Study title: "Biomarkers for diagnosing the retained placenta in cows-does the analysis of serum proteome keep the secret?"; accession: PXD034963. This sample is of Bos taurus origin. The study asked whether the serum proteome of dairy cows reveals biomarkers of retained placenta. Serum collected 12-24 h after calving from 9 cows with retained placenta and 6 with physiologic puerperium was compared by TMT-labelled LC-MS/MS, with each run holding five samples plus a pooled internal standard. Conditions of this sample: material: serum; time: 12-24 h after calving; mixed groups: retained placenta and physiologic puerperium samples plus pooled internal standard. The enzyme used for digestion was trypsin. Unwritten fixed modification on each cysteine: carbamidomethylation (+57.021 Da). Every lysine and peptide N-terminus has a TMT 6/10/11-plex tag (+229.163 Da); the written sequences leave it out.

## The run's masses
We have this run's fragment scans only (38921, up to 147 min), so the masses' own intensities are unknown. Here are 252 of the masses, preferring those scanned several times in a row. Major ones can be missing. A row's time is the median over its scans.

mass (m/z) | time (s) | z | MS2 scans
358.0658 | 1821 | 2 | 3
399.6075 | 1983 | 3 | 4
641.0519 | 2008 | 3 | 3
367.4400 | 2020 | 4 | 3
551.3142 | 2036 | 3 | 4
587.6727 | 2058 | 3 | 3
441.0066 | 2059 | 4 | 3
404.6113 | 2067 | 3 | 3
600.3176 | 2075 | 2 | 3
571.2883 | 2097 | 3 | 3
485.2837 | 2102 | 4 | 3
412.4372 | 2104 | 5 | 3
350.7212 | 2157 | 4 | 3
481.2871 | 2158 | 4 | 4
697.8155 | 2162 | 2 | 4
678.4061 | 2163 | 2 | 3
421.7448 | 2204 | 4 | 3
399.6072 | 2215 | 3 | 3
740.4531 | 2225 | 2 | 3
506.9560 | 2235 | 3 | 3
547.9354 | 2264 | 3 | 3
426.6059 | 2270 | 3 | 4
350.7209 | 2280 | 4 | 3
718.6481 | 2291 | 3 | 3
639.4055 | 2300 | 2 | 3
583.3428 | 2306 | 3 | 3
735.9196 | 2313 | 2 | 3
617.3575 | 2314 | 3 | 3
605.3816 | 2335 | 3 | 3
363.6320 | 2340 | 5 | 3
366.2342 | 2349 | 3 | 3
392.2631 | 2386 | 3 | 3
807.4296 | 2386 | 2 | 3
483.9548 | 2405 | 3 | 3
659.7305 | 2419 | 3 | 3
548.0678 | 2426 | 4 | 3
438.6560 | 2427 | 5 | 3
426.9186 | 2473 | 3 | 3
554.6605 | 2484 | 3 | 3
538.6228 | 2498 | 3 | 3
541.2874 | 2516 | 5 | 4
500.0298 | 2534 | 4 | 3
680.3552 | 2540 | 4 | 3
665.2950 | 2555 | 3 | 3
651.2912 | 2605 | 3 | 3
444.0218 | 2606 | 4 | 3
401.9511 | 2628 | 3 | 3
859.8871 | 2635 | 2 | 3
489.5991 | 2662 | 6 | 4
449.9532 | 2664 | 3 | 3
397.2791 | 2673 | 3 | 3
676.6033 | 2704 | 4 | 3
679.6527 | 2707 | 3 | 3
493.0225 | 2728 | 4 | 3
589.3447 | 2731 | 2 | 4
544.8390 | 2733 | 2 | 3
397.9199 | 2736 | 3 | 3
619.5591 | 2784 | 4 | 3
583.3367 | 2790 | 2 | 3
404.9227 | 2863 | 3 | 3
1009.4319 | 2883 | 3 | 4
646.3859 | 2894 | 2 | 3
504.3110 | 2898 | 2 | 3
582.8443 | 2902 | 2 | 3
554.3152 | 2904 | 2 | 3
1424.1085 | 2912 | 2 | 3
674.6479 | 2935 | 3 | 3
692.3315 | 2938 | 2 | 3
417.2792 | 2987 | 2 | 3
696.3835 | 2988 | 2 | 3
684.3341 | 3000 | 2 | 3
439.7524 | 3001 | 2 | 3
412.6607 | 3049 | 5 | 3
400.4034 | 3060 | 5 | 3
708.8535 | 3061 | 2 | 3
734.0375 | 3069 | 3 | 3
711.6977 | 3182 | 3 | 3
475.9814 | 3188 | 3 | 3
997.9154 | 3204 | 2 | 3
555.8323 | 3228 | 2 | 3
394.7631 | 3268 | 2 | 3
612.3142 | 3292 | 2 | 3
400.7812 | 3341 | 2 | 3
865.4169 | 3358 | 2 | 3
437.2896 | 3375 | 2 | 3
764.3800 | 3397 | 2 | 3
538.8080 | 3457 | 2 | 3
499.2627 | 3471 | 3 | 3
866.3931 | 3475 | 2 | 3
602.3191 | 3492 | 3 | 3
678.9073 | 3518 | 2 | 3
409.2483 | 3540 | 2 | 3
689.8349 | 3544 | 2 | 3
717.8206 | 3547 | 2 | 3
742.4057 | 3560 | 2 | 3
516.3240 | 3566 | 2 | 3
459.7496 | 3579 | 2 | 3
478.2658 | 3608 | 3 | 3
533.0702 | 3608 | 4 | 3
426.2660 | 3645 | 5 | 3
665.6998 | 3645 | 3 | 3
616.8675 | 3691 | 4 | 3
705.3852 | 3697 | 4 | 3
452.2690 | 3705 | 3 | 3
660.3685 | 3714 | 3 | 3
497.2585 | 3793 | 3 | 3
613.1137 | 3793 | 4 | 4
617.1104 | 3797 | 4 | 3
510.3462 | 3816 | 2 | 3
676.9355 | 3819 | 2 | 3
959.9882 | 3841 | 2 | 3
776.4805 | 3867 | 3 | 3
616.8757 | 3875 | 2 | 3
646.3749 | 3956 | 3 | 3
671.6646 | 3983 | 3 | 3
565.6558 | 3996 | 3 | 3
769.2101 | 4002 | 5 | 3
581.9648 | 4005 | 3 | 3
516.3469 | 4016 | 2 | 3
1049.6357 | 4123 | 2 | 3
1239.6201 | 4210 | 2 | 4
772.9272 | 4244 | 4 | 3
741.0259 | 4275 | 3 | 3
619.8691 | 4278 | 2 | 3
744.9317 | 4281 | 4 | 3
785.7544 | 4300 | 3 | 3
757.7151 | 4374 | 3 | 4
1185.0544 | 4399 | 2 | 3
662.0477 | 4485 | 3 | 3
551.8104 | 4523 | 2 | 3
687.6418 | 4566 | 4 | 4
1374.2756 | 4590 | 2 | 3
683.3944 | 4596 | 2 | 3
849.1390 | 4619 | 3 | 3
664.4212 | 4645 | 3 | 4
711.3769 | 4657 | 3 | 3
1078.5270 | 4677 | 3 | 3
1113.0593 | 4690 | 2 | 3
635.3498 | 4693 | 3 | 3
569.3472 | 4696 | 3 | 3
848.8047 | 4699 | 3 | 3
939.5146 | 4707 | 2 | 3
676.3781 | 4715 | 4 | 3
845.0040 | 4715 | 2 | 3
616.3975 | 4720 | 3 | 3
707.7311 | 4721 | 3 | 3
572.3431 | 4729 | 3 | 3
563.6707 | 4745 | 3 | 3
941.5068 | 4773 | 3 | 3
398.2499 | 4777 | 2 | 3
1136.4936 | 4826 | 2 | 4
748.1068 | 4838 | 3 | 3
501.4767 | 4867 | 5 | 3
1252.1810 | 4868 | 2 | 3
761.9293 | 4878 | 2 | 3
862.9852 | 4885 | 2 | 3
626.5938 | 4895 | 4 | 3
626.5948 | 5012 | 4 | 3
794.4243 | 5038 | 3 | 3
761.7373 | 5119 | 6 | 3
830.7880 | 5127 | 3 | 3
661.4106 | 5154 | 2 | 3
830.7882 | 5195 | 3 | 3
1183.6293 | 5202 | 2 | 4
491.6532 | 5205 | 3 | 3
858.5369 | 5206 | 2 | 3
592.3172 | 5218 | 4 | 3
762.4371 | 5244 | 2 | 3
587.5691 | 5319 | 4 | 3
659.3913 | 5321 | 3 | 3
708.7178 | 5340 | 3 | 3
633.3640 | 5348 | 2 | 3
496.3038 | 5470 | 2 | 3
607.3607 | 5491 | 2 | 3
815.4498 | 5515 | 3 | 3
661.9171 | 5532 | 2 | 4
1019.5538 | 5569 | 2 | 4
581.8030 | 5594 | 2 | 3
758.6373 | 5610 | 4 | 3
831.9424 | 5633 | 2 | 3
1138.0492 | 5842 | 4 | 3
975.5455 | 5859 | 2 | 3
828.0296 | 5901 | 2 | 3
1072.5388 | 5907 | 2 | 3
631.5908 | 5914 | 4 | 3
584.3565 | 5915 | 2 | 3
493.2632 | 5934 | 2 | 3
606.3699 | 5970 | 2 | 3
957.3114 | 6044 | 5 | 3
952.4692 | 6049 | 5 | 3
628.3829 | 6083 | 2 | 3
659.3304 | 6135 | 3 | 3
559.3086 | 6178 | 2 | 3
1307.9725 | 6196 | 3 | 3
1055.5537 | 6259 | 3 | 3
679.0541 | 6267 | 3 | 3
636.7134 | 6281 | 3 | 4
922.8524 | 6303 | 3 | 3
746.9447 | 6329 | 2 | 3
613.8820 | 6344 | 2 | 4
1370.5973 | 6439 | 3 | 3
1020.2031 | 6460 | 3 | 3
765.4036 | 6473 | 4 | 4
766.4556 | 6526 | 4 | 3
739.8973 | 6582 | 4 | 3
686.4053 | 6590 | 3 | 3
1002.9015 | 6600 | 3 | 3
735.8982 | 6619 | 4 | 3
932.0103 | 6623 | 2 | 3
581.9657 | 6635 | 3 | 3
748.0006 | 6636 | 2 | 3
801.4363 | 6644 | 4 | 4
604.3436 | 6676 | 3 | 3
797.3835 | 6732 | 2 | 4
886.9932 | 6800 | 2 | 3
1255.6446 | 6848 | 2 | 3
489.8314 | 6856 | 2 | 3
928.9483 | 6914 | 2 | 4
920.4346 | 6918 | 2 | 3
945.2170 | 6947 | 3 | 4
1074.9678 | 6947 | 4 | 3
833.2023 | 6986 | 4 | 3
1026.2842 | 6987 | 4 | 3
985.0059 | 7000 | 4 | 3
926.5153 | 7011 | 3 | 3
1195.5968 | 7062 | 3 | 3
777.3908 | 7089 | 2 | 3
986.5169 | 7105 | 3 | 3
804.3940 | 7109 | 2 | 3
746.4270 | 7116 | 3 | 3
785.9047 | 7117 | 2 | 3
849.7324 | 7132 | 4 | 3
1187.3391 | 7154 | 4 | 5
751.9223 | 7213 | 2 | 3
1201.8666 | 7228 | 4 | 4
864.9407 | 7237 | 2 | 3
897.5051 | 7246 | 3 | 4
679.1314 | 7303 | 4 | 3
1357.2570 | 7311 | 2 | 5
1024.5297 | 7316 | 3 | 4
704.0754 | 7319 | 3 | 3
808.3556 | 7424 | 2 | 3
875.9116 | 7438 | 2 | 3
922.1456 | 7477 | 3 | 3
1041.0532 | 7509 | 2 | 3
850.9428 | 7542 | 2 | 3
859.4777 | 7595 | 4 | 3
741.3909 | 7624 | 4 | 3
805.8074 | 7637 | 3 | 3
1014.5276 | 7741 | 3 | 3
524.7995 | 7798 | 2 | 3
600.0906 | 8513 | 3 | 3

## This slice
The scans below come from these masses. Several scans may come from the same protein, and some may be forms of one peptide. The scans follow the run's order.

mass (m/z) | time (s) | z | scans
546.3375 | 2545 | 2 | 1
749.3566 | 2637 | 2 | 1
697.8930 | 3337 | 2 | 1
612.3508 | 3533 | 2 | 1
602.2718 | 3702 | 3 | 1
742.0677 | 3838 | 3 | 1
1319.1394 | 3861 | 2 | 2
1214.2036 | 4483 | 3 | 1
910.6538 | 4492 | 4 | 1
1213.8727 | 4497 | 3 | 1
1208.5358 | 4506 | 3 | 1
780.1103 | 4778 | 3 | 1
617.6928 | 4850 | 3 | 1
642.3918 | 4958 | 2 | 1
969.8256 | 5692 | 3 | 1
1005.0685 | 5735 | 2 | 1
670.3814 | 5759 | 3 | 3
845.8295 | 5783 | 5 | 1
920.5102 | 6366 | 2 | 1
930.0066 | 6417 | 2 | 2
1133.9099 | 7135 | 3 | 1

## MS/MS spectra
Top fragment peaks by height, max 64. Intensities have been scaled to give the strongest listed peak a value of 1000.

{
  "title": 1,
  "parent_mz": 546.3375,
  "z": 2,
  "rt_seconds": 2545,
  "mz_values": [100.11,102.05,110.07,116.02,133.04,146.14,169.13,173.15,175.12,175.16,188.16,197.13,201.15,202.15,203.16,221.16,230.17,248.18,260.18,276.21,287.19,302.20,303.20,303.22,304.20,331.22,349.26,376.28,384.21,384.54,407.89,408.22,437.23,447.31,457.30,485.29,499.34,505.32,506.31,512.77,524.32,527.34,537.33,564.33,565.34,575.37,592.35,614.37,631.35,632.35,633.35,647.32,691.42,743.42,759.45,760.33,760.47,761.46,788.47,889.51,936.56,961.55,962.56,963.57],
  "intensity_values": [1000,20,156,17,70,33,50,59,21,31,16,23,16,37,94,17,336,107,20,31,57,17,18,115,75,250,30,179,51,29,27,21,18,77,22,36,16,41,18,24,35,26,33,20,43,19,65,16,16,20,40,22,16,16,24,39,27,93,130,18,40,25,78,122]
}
Call: TVPPHRR [30%]
Explained peaks:
- imm H, 110.07
- y1, 175.12
- intact tag, 230.17
- a1, 303.22
- b1, 331.22
- a3, 499.34
- b3, 527.34
- p-H2O^2+, 537.33
- y4, 565.34

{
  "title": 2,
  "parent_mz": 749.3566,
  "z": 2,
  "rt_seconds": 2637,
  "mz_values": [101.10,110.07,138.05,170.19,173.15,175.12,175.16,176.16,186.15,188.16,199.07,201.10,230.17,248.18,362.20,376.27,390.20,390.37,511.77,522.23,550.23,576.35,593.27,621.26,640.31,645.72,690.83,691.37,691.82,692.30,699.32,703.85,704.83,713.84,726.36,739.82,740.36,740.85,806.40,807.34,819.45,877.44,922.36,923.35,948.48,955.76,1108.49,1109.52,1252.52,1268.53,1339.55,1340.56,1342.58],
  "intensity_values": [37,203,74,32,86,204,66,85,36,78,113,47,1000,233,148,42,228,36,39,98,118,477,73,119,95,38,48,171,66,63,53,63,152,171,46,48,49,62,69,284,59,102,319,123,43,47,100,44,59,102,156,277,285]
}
Call: CCAADDKEA [99%]
Explained peaks:
- intact tag, 230.17
- a1, 362.20
- b1, 390.20
- a2, 522.23
- b2, 550.23
- y3, 576.35
- a3, 593.27
- b3, 621.26
- b7^2+, 640.31
- y4, 691.37
- b4, 692.30
- b8^2+, 704.83
- p-H2O^2+, 740.36
- p-NH3^2+, 740.85
- y5, 806.40
- b5, 807.34
- y6, 877.44
- b6, 922.36
- y7, 948.48
- y8, 1108.49

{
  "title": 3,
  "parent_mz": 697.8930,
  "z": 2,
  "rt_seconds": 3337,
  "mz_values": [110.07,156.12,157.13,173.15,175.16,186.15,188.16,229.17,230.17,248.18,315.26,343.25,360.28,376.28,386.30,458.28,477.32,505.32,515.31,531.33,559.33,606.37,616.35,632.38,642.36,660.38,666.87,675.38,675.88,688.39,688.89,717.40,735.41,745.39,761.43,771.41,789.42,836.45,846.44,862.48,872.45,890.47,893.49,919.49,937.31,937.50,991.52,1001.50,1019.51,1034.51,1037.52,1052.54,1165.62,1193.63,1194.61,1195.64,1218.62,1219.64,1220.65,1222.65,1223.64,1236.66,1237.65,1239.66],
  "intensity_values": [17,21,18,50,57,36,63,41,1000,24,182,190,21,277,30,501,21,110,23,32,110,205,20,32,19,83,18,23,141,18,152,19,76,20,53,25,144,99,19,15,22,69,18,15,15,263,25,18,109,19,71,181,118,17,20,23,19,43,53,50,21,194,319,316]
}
Call: LDTTETEK [99%]
Explained peaks:
- intact tag, 230.17
- a1, 315.26
- b1, 343.25
- y1, 376.28
- b2, 458.28
- y2, 505.32
- a3, 531.33
- b3, 559.33
- y3, 606.37
- a4, 632.38
- b4-H2O, 642.36
- b4, 660.38
- p-H2O^2+, 688.89
- y4-H2O, 717.40
- y4, 735.41
- a5, 761.43
- b5-H2O, 771.41
- b5, 789.42
- y5, 836.45
- a6, 862.48
- b6-H2O, 872.45
- b6, 890.47
- y6-H2O, 919.49
- y6, 937.50
- a7, 991.52
- b7-H2O, 1001.50
- b7, 1019.51
- y7, 1052.54

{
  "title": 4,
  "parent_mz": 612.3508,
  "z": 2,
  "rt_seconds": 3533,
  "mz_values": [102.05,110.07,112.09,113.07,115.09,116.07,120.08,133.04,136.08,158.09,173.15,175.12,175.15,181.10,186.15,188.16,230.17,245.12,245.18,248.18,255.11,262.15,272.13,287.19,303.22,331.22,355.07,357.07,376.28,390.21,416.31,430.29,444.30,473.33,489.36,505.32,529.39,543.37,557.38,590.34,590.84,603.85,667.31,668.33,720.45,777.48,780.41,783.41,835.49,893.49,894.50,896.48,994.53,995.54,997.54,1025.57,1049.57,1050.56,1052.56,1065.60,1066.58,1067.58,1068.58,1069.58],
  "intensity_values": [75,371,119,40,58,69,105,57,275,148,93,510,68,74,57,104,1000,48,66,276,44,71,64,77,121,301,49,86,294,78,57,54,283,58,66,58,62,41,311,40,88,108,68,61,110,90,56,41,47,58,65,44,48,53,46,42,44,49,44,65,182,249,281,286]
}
Call: TLIYGGTNR [75%]
Explained peaks:
- imm R-NH3, 112.09
- imm Y, 136.08
- y1-NH3, 158.09
- y1, 175.12
- intact tag, 230.17
- y2-NH3, 272.13
- a1, 303.22
- b1, 331.22
- y3, 390.21
- a2, 416.31
- b2, 444.30
- a3, 529.39
- b3, 557.38
- p-NH3^2+, 603.85
- y6, 667.31
- b4, 720.45
- b5, 777.48
- y7, 780.41
- y8, 893.49
- y8 13C, 894.50
- b8, 1049.57

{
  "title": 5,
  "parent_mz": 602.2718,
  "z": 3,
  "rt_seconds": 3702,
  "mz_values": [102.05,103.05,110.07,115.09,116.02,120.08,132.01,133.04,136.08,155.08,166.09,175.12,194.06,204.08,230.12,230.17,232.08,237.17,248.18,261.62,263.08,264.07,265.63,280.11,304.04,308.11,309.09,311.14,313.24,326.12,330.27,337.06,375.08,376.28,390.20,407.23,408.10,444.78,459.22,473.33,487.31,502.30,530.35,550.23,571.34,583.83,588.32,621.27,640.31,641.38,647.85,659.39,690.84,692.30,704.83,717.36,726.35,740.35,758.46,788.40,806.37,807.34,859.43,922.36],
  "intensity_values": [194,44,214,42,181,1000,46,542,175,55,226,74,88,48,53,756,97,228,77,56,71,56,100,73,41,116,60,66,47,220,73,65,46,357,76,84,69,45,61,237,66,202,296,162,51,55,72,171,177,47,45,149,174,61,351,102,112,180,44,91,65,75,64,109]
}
Against scan 2, this peptide measures about 307.09 Da heavier. Shared peaks include that scan's b1, b2, b3, b4, b5, b6, b7^2+ and b8^2+.
Call: CCAADDKEACF [99%]
Explained peaks:
- imm E, 102.05
- imm F, 120.08
- imm C(cam), 133.04
- y1, 166.09
- intact tag, 230.17
- y2-H2O, 308.11
- y2, 326.12
- b1, 390.20
- b2, 550.23
- DDK internal, 588.32
- b3, 621.27
- b7^2+, 640.31
- b4, 692.30
- b8^2+, 704.83
- DDKE internal, 717.36
- b9^2+, 740.35
- b5, 807.34
- b6, 922.36

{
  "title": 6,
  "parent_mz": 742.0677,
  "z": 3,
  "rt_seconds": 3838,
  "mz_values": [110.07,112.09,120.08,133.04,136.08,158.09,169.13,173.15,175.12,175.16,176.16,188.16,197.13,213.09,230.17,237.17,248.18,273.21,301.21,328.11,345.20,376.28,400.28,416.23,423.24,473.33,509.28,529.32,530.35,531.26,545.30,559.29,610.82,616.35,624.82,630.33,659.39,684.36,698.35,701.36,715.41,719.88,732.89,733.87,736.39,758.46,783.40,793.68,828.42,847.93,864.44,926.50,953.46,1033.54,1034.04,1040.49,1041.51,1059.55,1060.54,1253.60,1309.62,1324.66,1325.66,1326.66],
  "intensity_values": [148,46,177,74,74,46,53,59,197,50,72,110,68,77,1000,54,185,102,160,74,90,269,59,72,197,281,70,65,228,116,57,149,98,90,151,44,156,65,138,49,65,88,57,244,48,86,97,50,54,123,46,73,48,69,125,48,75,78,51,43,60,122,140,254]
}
Call: ADDKEACFAVEGPK [99%]
Explained peaks:
- imm F, 120.08
- imm C(cam), 133.04
- intact tag, 230.17
- y2^2+, 237.17
- a1, 273.21
- b1, 301.21
- y1, 376.28
- b2, 416.23
- y2, 473.33
- b5^2+, 509.28
- y3, 530.35
- b3, 531.26
- b7^2+, 624.82
- y4, 659.39
- b8^2+, 698.35
- b9^2+, 733.87
- p-NH3^3+, 736.39
- y5, 758.46
- b10^2+, 783.40
- b11^2+, 847.93

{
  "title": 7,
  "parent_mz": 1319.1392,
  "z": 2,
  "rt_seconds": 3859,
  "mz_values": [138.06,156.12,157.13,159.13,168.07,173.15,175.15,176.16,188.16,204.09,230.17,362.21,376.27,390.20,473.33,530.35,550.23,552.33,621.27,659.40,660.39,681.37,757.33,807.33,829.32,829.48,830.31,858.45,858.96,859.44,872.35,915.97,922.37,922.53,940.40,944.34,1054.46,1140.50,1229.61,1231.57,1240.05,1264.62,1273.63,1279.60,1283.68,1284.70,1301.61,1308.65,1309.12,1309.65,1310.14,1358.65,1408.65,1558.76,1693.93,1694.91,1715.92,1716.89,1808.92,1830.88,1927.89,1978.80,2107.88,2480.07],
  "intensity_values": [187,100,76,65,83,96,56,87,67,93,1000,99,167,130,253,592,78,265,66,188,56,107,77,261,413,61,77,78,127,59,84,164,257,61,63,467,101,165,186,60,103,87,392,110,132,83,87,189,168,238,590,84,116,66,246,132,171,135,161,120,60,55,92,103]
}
Against scan 6, this peptide measures about 413.08 Da heavier. Shared peaks include scan 6's y1, y2 and y3. Shifted by that mass, divided by the ion's charge: scan 6's b11^2+ to 1054.46 (b14^2+ here).
Call: CCAADDKEACFAVEGPK and a sodium ion in place of a proton (+21.982 Da), position not fixed by the fragments [90%]
Explained peaks:
- intact tag, 230.17
- a1, 362.21
- y1, 376.27
- b1, 390.20
- y2, 473.33
- y3, 530.35
- b2, 550.23
- b3, 621.27
- y4, 681.37
- b5, 807.33
- y11^2+, 858.45
- y11^2+ 13C, 858.96
- y12^2+, 915.97
- b6, 922.37
- b14^2+, 1054.46
- y9, 1229.61
- b7, 1279.60
- p-H2O^2+, 1310.14
- y10, 1358.65
- b8, 1408.65
- y11, 1715.92

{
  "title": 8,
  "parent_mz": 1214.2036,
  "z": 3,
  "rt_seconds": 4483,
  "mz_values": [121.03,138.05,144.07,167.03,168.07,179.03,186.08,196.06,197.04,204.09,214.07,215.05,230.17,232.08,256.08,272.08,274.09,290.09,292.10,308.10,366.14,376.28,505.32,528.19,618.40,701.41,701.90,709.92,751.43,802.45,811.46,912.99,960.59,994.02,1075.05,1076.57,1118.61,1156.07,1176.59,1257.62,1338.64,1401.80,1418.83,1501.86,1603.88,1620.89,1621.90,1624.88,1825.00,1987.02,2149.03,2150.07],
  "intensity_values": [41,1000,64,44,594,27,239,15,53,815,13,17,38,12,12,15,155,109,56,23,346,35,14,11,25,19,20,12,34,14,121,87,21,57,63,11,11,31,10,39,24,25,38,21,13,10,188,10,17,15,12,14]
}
Call: N[Glycan:HexNAc4Hex5NeuAc1NeuGc1]DTQILEK at M+1 [90%]
Explained peaks:
- ox HexNAc fragment, 138.05
- ox HexNAc fragment, 144.07
- ox HexNAc-2H2O, 168.07
- ox HexNAc-H2O, 186.08
- ox HexNAc, 204.09
- intact tag, 230.17
- ox NeuAc-H2O, 274.09
- ox NeuGc-H2O, 290.09
- ox NeuAc, 292.10
- ox NeuGc, 308.10
- ox HexHexNAc, 366.14
- y1, 376.28
- y2, 505.32
- ox Hex2HexNAc, 528.19
- y3, 618.40
- Y0^2+, 709.92
- Y1^2+, 811.46
- Y2^2+, 912.99
- y6, 960.59
- Y3^2+, 994.02
- Y4^2+, 1075.05
- Y5^2+, 1156.07
- Y0, 1418.83
- Y1, 1621.90
- Y2, 1825.00
- Y3, 1987.02

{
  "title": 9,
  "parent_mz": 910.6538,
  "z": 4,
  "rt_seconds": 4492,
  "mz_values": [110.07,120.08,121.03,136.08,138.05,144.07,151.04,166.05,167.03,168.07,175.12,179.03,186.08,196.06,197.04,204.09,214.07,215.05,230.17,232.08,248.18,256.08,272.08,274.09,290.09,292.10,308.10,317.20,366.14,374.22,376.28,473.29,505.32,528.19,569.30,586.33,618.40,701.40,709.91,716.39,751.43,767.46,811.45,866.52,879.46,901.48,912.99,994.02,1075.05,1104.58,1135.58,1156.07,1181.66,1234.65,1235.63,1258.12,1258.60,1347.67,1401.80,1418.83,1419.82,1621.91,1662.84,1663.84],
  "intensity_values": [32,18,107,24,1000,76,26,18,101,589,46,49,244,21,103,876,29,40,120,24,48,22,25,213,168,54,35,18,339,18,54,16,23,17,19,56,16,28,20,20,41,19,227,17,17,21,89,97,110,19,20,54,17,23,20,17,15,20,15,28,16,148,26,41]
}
Call: N[Glycan:HexNAc4Hex5NeuAc1NeuGc1]DTQILEK [90%]
Explained peaks:
- ox HexNAc fragment, 138.05
- ox HexNAc fragment, 144.07
- ox HexNAc-2H2O, 168.07
- ox HexNAc-H2O, 186.08
- ox HexNAc, 204.09
- intact tag, 230.17
- ox NeuAc-H2O, 274.09
- ox NeuGc-H2O, 290.09
- ox NeuAc, 292.10
- ox NeuGc, 308.10
- ox HexHexNAc, 366.14
- y1, 376.28
- y2, 505.32
- ox Hex2HexNAc, 528.19
- y3, 618.40
- Y0^2+, 709.91
- Y1^2+, 811.45
- Y2^2+, 912.99
- Y3^2+, 994.02
- Y4^2+, 1075.05
- Y5^2+, 1156.07
- Y0, 1418.83
- Y1, 1621.91

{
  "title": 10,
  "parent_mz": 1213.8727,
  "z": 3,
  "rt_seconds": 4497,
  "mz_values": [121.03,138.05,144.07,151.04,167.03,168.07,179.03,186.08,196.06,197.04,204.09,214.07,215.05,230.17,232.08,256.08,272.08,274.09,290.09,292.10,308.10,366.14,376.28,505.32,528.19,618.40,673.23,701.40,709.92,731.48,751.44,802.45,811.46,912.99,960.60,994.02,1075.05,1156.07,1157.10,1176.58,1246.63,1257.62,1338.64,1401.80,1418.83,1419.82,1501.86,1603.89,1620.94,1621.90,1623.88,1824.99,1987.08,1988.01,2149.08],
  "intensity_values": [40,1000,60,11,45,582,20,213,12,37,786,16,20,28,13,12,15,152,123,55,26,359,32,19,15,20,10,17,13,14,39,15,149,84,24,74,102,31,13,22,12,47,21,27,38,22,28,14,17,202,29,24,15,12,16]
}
Call: N[Glycan:HexNAc4Hex5NeuAc1NeuGc1]DTQILEK [90%]
Explained peaks:
- ox HexNAc fragment, 138.05
- ox HexNAc fragment, 144.07
- ox HexNAc-2H2O, 168.07
- ox HexNAc-H2O, 186.08
- ox HexNAc, 204.09
- intact tag, 230.17
- ox NeuAc-H2O, 274.09
- ox NeuGc-H2O, 290.09
- ox NeuAc, 292.10
- ox NeuGc, 308.10
- ox HexHexNAc, 366.14
- y1, 376.28
- y2, 505.32
- ox Hex2HexNAc, 528.19
- y3, 618.40
- Y0^2+, 709.92
- y4, 731.48
- Y1^2+, 811.46
- Y2^2+, 912.99
- y6, 960.60
- Y3^2+, 994.02
- Y4^2+, 1075.05
- Y5^2+, 1156.07
- Y0, 1418.83
- Y1, 1621.90
- Y2, 1824.99
- Y4, 2149.08

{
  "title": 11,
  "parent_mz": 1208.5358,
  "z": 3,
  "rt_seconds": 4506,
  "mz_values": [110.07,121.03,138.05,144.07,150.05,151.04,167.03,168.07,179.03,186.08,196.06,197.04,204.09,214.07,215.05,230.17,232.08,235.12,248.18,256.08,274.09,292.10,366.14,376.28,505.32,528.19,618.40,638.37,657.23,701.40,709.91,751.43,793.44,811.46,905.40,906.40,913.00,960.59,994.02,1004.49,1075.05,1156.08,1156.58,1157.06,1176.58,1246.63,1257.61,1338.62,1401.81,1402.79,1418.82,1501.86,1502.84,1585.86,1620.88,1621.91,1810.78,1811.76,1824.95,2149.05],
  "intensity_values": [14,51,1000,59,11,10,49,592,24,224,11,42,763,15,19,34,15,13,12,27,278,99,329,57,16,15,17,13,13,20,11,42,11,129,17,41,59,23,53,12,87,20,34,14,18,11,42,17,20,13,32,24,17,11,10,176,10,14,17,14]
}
Call: N[Glycan:HexNAc4Hex5NeuAc2]DTQILEK [90%]
Explained peaks:
- ox HexNAc fragment, 138.05
- ox HexNAc fragment, 144.07
- ox HexNAc-2H2O, 168.07
- ox HexNAc-H2O, 186.08
- ox HexNAc, 204.09
- intact tag, 230.17
- ox NeuAc-H2O, 274.09
- ox NeuAc, 292.10
- ox HexHexNAc, 366.14
- y1, 376.28
- y2, 505.32
- ox Hex2HexNAc, 528.19
- y3, 618.40
- ox HexHexNAcNeuAc, 657.23
- Y0^2+, 709.91
- Y1^2+, 811.46
- Y2^2+, 913.00
- y6, 960.59
- Y3^2+, 994.02
- Y4^2+, 1075.05
- Y5^2+, 1156.08
- Y5^2+ 13C, 1156.58
- Y0, 1418.82
- Y1, 1621.91
- Y2, 1824.95
- Y4, 2149.05

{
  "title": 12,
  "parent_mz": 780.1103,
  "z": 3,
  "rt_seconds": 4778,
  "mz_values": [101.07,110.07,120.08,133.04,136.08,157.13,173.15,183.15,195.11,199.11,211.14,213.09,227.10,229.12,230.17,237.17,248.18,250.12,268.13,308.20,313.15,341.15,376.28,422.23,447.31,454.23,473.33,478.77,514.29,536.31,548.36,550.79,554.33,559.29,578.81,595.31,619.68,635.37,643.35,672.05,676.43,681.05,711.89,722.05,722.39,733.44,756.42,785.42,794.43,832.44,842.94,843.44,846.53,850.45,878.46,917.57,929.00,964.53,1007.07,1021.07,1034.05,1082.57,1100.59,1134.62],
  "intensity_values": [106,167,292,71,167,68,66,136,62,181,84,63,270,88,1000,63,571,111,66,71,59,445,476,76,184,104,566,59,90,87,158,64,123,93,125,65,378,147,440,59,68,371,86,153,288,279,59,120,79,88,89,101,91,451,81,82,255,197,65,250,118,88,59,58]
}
Call: no confident match

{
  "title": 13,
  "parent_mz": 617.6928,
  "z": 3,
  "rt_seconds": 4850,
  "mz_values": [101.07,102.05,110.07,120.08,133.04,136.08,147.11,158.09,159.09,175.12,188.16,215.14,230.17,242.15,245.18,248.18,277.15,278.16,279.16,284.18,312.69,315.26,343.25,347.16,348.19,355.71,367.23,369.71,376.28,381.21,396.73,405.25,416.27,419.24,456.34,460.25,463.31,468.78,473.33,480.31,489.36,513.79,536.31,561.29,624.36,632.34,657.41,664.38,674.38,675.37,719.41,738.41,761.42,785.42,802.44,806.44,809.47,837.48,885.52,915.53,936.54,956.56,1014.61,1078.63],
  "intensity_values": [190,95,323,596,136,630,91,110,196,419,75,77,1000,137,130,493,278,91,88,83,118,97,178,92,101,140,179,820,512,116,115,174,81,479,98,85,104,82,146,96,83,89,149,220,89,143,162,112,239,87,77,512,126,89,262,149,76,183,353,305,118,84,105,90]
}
Call: HLSGNVVLQLTLGDR [99%]
Explained peaks:
- imm Q, 101.07
- imm H, 110.07
- y1-NH3, 158.09
- y1, 175.12
- intact tag, 230.17
- b3^2+, 284.18
- b4^2+, 312.69
- y3, 347.16
- b1, 367.23
- b5^2+, 369.71
- b6^2+, 419.24
- y4, 460.25
- b7^2+, 468.78
- b2, 480.31
- y5, 561.29
- b4, 624.36
- y6, 674.38
- b5, 738.41
- y7-NH3, 785.42
- y7, 802.44
- b6, 837.48
- y8, 915.53
- b7, 936.54
- y9, 1014.61

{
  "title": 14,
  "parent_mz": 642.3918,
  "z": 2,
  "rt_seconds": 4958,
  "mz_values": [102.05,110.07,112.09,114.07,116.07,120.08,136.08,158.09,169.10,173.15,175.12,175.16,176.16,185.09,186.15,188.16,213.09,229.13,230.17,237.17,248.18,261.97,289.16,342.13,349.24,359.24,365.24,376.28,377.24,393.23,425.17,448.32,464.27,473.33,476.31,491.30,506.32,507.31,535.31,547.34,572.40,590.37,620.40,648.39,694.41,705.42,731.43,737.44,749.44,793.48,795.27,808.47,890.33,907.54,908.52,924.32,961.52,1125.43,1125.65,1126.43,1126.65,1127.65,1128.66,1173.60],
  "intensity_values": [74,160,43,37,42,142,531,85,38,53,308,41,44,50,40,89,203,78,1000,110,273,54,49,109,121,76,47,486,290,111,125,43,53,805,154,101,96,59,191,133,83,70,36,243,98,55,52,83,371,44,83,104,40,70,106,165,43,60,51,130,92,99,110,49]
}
Call: FVAFVDK [99%]
Explained peaks:
- imm F, 120.08
- intact tag, 230.17
- a1, 349.24
- y1, 376.28
- b1, 377.24
- b2, 476.31
- y2, 491.30
- b3, 547.34
- y3, 590.37
- b4, 694.41
- y4, 737.44
- b5, 793.48
- y5, 808.47
- y6, 907.54
- b6, 908.52

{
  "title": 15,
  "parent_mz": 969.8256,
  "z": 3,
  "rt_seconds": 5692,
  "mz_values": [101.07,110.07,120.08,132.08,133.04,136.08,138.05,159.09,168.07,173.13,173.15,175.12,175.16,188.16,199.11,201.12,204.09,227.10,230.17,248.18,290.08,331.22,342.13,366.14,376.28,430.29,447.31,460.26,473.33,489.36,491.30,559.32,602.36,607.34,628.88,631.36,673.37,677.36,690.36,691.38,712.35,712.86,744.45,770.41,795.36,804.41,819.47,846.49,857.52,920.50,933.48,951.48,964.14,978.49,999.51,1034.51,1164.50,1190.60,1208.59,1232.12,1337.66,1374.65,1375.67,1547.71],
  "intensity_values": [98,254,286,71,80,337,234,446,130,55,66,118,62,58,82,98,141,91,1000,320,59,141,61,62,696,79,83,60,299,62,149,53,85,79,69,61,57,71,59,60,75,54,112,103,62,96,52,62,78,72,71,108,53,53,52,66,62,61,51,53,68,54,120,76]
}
Call: TVMENFVAFVDKCCAADDK [99%]
Explained peaks:
- imm F, 120.08
- imm C(cam), 133.04
- intact tag, 230.17
- b1, 331.22
- y1, 376.28
- b2, 430.29
- y2, 491.30
- y4, 677.36
- b4, 690.36
- b5, 804.41
- b12^2+, 920.50
- b6-H2O, 933.48
- b6, 951.48
- p-NH3^3+, 964.14

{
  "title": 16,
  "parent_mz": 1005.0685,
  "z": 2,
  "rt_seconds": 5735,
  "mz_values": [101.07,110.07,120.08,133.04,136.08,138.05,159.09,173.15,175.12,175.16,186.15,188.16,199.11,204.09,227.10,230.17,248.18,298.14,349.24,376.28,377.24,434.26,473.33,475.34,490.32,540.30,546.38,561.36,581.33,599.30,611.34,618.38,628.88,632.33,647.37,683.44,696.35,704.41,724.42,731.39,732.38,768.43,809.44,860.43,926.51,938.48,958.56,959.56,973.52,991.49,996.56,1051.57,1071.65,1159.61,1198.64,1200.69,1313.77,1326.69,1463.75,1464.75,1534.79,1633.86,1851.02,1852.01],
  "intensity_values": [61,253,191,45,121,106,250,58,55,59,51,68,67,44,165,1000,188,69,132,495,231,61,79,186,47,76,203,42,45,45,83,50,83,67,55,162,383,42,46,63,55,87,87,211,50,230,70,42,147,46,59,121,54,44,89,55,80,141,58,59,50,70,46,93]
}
Call: FGFDIELFQHAVK [99%]
Explained peaks:
- imm Q, 101.07
- imm H, 110.07
- imm F, 120.08
- intact tag, 230.17
- a1, 349.24
- y1, 376.28
- b1, 377.24
- b2, 434.26
- y2, 475.34
- y3, 546.38
- b3, 581.33
- y4, 683.44
- b4, 696.35
- b10^2+, 732.38
- b5, 809.44
- b6, 938.48
- y6, 958.56
- p-NH3^2+, 996.56
- b7, 1051.57
- y7, 1071.65
- b8, 1198.64
- y8, 1200.69
- y9, 1313.77
- b9, 1326.69
- b10, 1463.75
- b10 13C, 1464.75
- b11, 1534.79
- b12, 1633.86

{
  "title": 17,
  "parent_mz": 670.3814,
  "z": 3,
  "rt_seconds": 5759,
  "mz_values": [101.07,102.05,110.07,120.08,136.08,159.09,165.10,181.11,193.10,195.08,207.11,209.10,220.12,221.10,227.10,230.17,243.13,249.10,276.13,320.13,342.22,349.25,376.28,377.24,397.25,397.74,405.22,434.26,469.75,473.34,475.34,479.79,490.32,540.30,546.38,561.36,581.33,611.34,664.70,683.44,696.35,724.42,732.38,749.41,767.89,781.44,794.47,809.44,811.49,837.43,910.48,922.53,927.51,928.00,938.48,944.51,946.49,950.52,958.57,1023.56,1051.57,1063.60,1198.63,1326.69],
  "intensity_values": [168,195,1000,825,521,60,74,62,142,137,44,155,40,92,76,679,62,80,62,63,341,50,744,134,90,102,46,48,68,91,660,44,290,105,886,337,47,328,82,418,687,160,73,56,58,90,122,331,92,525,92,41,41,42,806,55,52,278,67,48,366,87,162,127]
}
Same neutral mass as scan 16, in a different charge state and at about the same time. Shared peaks include scan 16's b8, b9, b10^2+, y1, y2, y3, y4 and y6.
Call: FGFDIELFQHAVK [99%]
Explained peaks:
- imm Q, 101.07
- imm E, 102.05
- imm H, 110.07
- imm F, 120.08
- HA-CO internal, 181.11
- HA internal, 209.10
- intact tag, 230.17
- IE internal, 243.13
- FQ internal, 276.13
- y4^2+, 342.22
- a1, 349.25
- y1, 376.28
- b1, 377.24
- y5-NH3^2+, 397.74
- b2, 434.26
- y2, 475.34
- y6^2+, 479.79
- y3, 546.38
- b3, 581.33
- p-NH3^3+, 664.70
- y4, 683.44
- b4, 696.35
- b10^2+, 732.38
- b11^2+, 767.89
- a5, 781.44
- y5-NH3, 794.47
- b5, 809.44
- y5, 811.49
- a6, 910.48
- b6, 938.48
- y6, 958.57
- b7, 1051.57
- b8, 1198.63
- b9, 1326.69

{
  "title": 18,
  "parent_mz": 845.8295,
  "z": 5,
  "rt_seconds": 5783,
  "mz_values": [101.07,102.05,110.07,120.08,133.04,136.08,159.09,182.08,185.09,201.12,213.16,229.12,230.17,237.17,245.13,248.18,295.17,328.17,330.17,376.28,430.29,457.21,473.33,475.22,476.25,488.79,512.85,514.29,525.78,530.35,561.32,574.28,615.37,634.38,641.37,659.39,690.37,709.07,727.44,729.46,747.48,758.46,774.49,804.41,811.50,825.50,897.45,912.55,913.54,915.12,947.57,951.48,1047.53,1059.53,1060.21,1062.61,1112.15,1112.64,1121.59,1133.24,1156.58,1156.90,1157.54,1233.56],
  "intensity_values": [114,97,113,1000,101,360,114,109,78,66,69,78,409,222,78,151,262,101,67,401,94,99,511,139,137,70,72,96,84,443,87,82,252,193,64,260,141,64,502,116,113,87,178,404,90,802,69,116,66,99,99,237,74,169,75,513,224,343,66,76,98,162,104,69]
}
Relative to scan 15, this peptide measures about 1317.66 Da heavier. The peaks in common include scan 15's b2, b4, b5, b6 and y1.
Call: TVMENFVAFVDKCCAADDKEACFAVEGPK [90%]
Explained peaks:
- imm E, 102.05
- imm F, 120.08
- imm C(cam), 133.04
- intact tag, 230.17
- y2^2+, 237.17
- y1, 376.28
- b2, 430.29
- y2, 473.33
- y7^2+, 488.79
- y3, 530.35
- y4, 659.39
- b4, 690.37
- y5, 758.46
- b5, 804.41
- y18^3+, 915.12
- b6, 951.48
- b8, 1121.59

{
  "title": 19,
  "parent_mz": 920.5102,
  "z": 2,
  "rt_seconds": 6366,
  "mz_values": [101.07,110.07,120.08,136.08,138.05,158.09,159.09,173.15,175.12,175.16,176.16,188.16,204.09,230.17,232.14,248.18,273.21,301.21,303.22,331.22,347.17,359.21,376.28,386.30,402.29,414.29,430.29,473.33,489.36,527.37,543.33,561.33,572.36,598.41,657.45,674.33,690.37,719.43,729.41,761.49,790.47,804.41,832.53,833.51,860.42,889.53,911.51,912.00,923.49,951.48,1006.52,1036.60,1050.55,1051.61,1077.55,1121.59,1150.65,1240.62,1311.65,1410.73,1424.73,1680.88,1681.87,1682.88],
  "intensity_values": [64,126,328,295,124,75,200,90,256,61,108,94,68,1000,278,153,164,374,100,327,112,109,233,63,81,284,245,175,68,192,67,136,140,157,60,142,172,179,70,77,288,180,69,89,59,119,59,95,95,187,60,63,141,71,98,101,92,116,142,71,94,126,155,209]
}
Compared with scan 15, the neutral mass is about 1067.45 Da lighter. Shared peaks include that scan's b1, b2, b4, b5, b6 and y1.
Call: TVMENFVAFVD[Dehydrated]K [90%]
Explained peaks:
- imm F, 120.08
- intact tag, 230.17
- a1, 303.22
- b1, 331.22
- y1, 376.28
- a2, 402.29
- b2, 430.29
- b3, 561.33
- y3, 572.36
- b4, 690.37
- y4, 719.43
- y5, 790.47
- b5, 804.41
- y6, 889.53
- p-NH3^2+, 912.00
- a6, 923.49
- b6, 951.48
- y7, 1036.60
- b7, 1050.55
- b8, 1121.59
- y8, 1150.65
- y10, 1410.73

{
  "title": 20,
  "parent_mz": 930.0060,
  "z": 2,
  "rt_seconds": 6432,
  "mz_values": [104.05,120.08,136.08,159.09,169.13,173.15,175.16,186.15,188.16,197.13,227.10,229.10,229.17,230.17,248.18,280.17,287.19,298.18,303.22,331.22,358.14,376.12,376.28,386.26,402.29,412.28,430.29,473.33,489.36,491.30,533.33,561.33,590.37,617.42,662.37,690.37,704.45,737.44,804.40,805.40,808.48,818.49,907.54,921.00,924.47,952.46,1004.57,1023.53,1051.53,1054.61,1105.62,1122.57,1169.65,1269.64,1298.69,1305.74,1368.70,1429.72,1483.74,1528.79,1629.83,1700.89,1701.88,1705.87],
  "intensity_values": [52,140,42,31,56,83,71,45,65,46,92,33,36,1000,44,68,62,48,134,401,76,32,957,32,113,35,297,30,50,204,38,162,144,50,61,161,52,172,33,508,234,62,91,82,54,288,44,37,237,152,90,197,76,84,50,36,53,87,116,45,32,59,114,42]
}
Against scan 19, this peptide measures about 18.99 Da heavier. Recurring here: that scan's b1, b2, b3, b4 and y1. Moved by the same mass: scan 19's y8 to 1169.65, y10 to 1429.72.
Call: TVMEN[Deamidated]FVAFVDK [99%]
Explained peaks:
- imm M, 104.05
- imm F, 120.08
- intact tag, 230.17
- a1, 303.22
- b1, 331.22
- MEN[Deamidated] internal, 376.12
- y1, 376.28
- a2, 402.29
- b2-H2O, 412.28
- b2, 430.29
- y2, 491.30
- a3, 533.33
- b3, 561.33
- y3, 590.37
- a4, 662.37
- b4, 690.37
- y4, 737.44
- b5, 805.40
- y5, 808.48
- y6, 907.54
- p-H2O^2+, 921.00
- a6, 924.47
- b6, 952.46
- a7, 1023.53
- b7, 1051.53
- y7, 1054.61
- b8, 1122.57
- y8, 1169.65
- b9, 1269.64
- y9, 1298.69
- b10, 1368.70
- y10, 1429.72
- b11, 1483.74
- y11, 1528.79

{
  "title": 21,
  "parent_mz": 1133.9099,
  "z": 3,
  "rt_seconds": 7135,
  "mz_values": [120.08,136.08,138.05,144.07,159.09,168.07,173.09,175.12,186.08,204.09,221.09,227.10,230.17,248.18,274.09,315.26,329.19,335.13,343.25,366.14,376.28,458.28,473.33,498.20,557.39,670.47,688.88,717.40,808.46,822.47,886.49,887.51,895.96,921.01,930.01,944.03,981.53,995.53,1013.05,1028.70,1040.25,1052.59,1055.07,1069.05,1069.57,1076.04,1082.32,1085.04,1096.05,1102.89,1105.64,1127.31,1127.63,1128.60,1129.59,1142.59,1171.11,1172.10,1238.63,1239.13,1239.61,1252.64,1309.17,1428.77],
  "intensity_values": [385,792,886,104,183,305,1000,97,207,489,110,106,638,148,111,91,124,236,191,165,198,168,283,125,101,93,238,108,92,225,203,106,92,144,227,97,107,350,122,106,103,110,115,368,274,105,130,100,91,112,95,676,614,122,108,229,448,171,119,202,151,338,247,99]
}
Call: LDTTETEKGPIQSMFFGYLLYGNYPG [99%]
Explained peaks:
- imm F, 120.08
- imm Y, 136.08
- y2, 173.09
- intact tag, 230.17
- a1, 315.26
- YGN internal, 335.13
- b1, 343.25
- b2, 458.28
- YGNY internal, 498.20
- b8^2+, 688.88
- b9^2+, 717.40
- b11^2+, 822.47
- b12^2+, 886.49
- b13-H2O^2+, 921.01
- b13^2+, 930.01
- b14^2+, 995.53
- b15^2+, 1069.05
- b16^2+, 1142.59
- b17^2+, 1171.11
- b18^2+, 1252.64
- b19^2+, 1309.17

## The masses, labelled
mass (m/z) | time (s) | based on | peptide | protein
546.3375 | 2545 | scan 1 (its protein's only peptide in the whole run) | TVPPHRR (only a guess) | CCSER2, if the peptide is right (rests on one peptide)
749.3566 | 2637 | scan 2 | CCAADDKEA | ALB
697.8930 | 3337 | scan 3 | LDTTETEK | Protein HP-25 homolog 2 (Q2KIU3)
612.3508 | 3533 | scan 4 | TLIYGGTNR (uncertain) | -
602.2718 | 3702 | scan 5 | CCAADDKEACF | ALB
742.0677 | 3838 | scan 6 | ADDKEACFAVEGPK | ALB
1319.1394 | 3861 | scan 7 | CCAADDKEACFAVEGPK + a sodium ion in place of a proton (+21.982 Da) (site open) | ALB
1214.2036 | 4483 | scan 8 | N[Glycan:HexNAc4Hex5NeuAc1NeuGc1]DTQILEK at M+1 | Protein HP-25 homolog 2 (Q2KIU3)
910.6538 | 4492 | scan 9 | N[Glycan:HexNAc4Hex5NeuAc1NeuGc1]DTQILEK | Protein HP-25 homolog 2 (Q2KIU3)
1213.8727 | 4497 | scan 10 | N[Glycan:HexNAc4Hex5NeuAc1NeuGc1]DTQILEK | Protein HP-25 homolog 2 (Q2KIU3)
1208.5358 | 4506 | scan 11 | N[Glycan:HexNAc4Hex5NeuAc2]DTQILEK | Protein HP-25 homolog 2 (Q2KIU3)
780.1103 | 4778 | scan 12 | unknown | -
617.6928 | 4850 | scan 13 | HLSGNVVLQLTLGDR | Protein HP-25 homolog 2 (Q2KIU3)
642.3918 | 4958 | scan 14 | FVAFVDK | ALB
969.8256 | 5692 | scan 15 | TVMENFVAFVDKCCAADDK | ALB
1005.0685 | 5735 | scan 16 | FGFDIELFQHAVK | Protein HP-25 homolog 2 (Q2KIU3)
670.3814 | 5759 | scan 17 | FGFDIELFQHAVK | Protein HP-25 homolog 2 (Q2KIU3)
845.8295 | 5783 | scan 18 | TVMENFVAFVDKCCAADDKEACFAVEGPK | ALB
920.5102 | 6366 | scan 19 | TVMENFVAFVD[Dehydrated]K | ALB
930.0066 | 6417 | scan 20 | TVMEN[Deamidated]FVAFVDK | ALB
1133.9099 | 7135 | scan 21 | LDTTETEKGPIQSMFFGYLLYGNYPG | Protein HP-25 homolog 2 (Q2KIU3)

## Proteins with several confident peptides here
- Scans 2, 5, 6, 7, 14, 15, 18, 19 and 20: 8 peptides of Albumin (ALB, P02769). These scans cover residues 569-597 of its 607 residues.
- Scans 3, 8, 9, 10, 11, 13, 16, 17 and 21: 5 peptides of Protein HP-25 homolog 2 (Q2KIU3). These scans cover residues 134-146, 152-159, 169-183 and 190-215 of its 215 residues.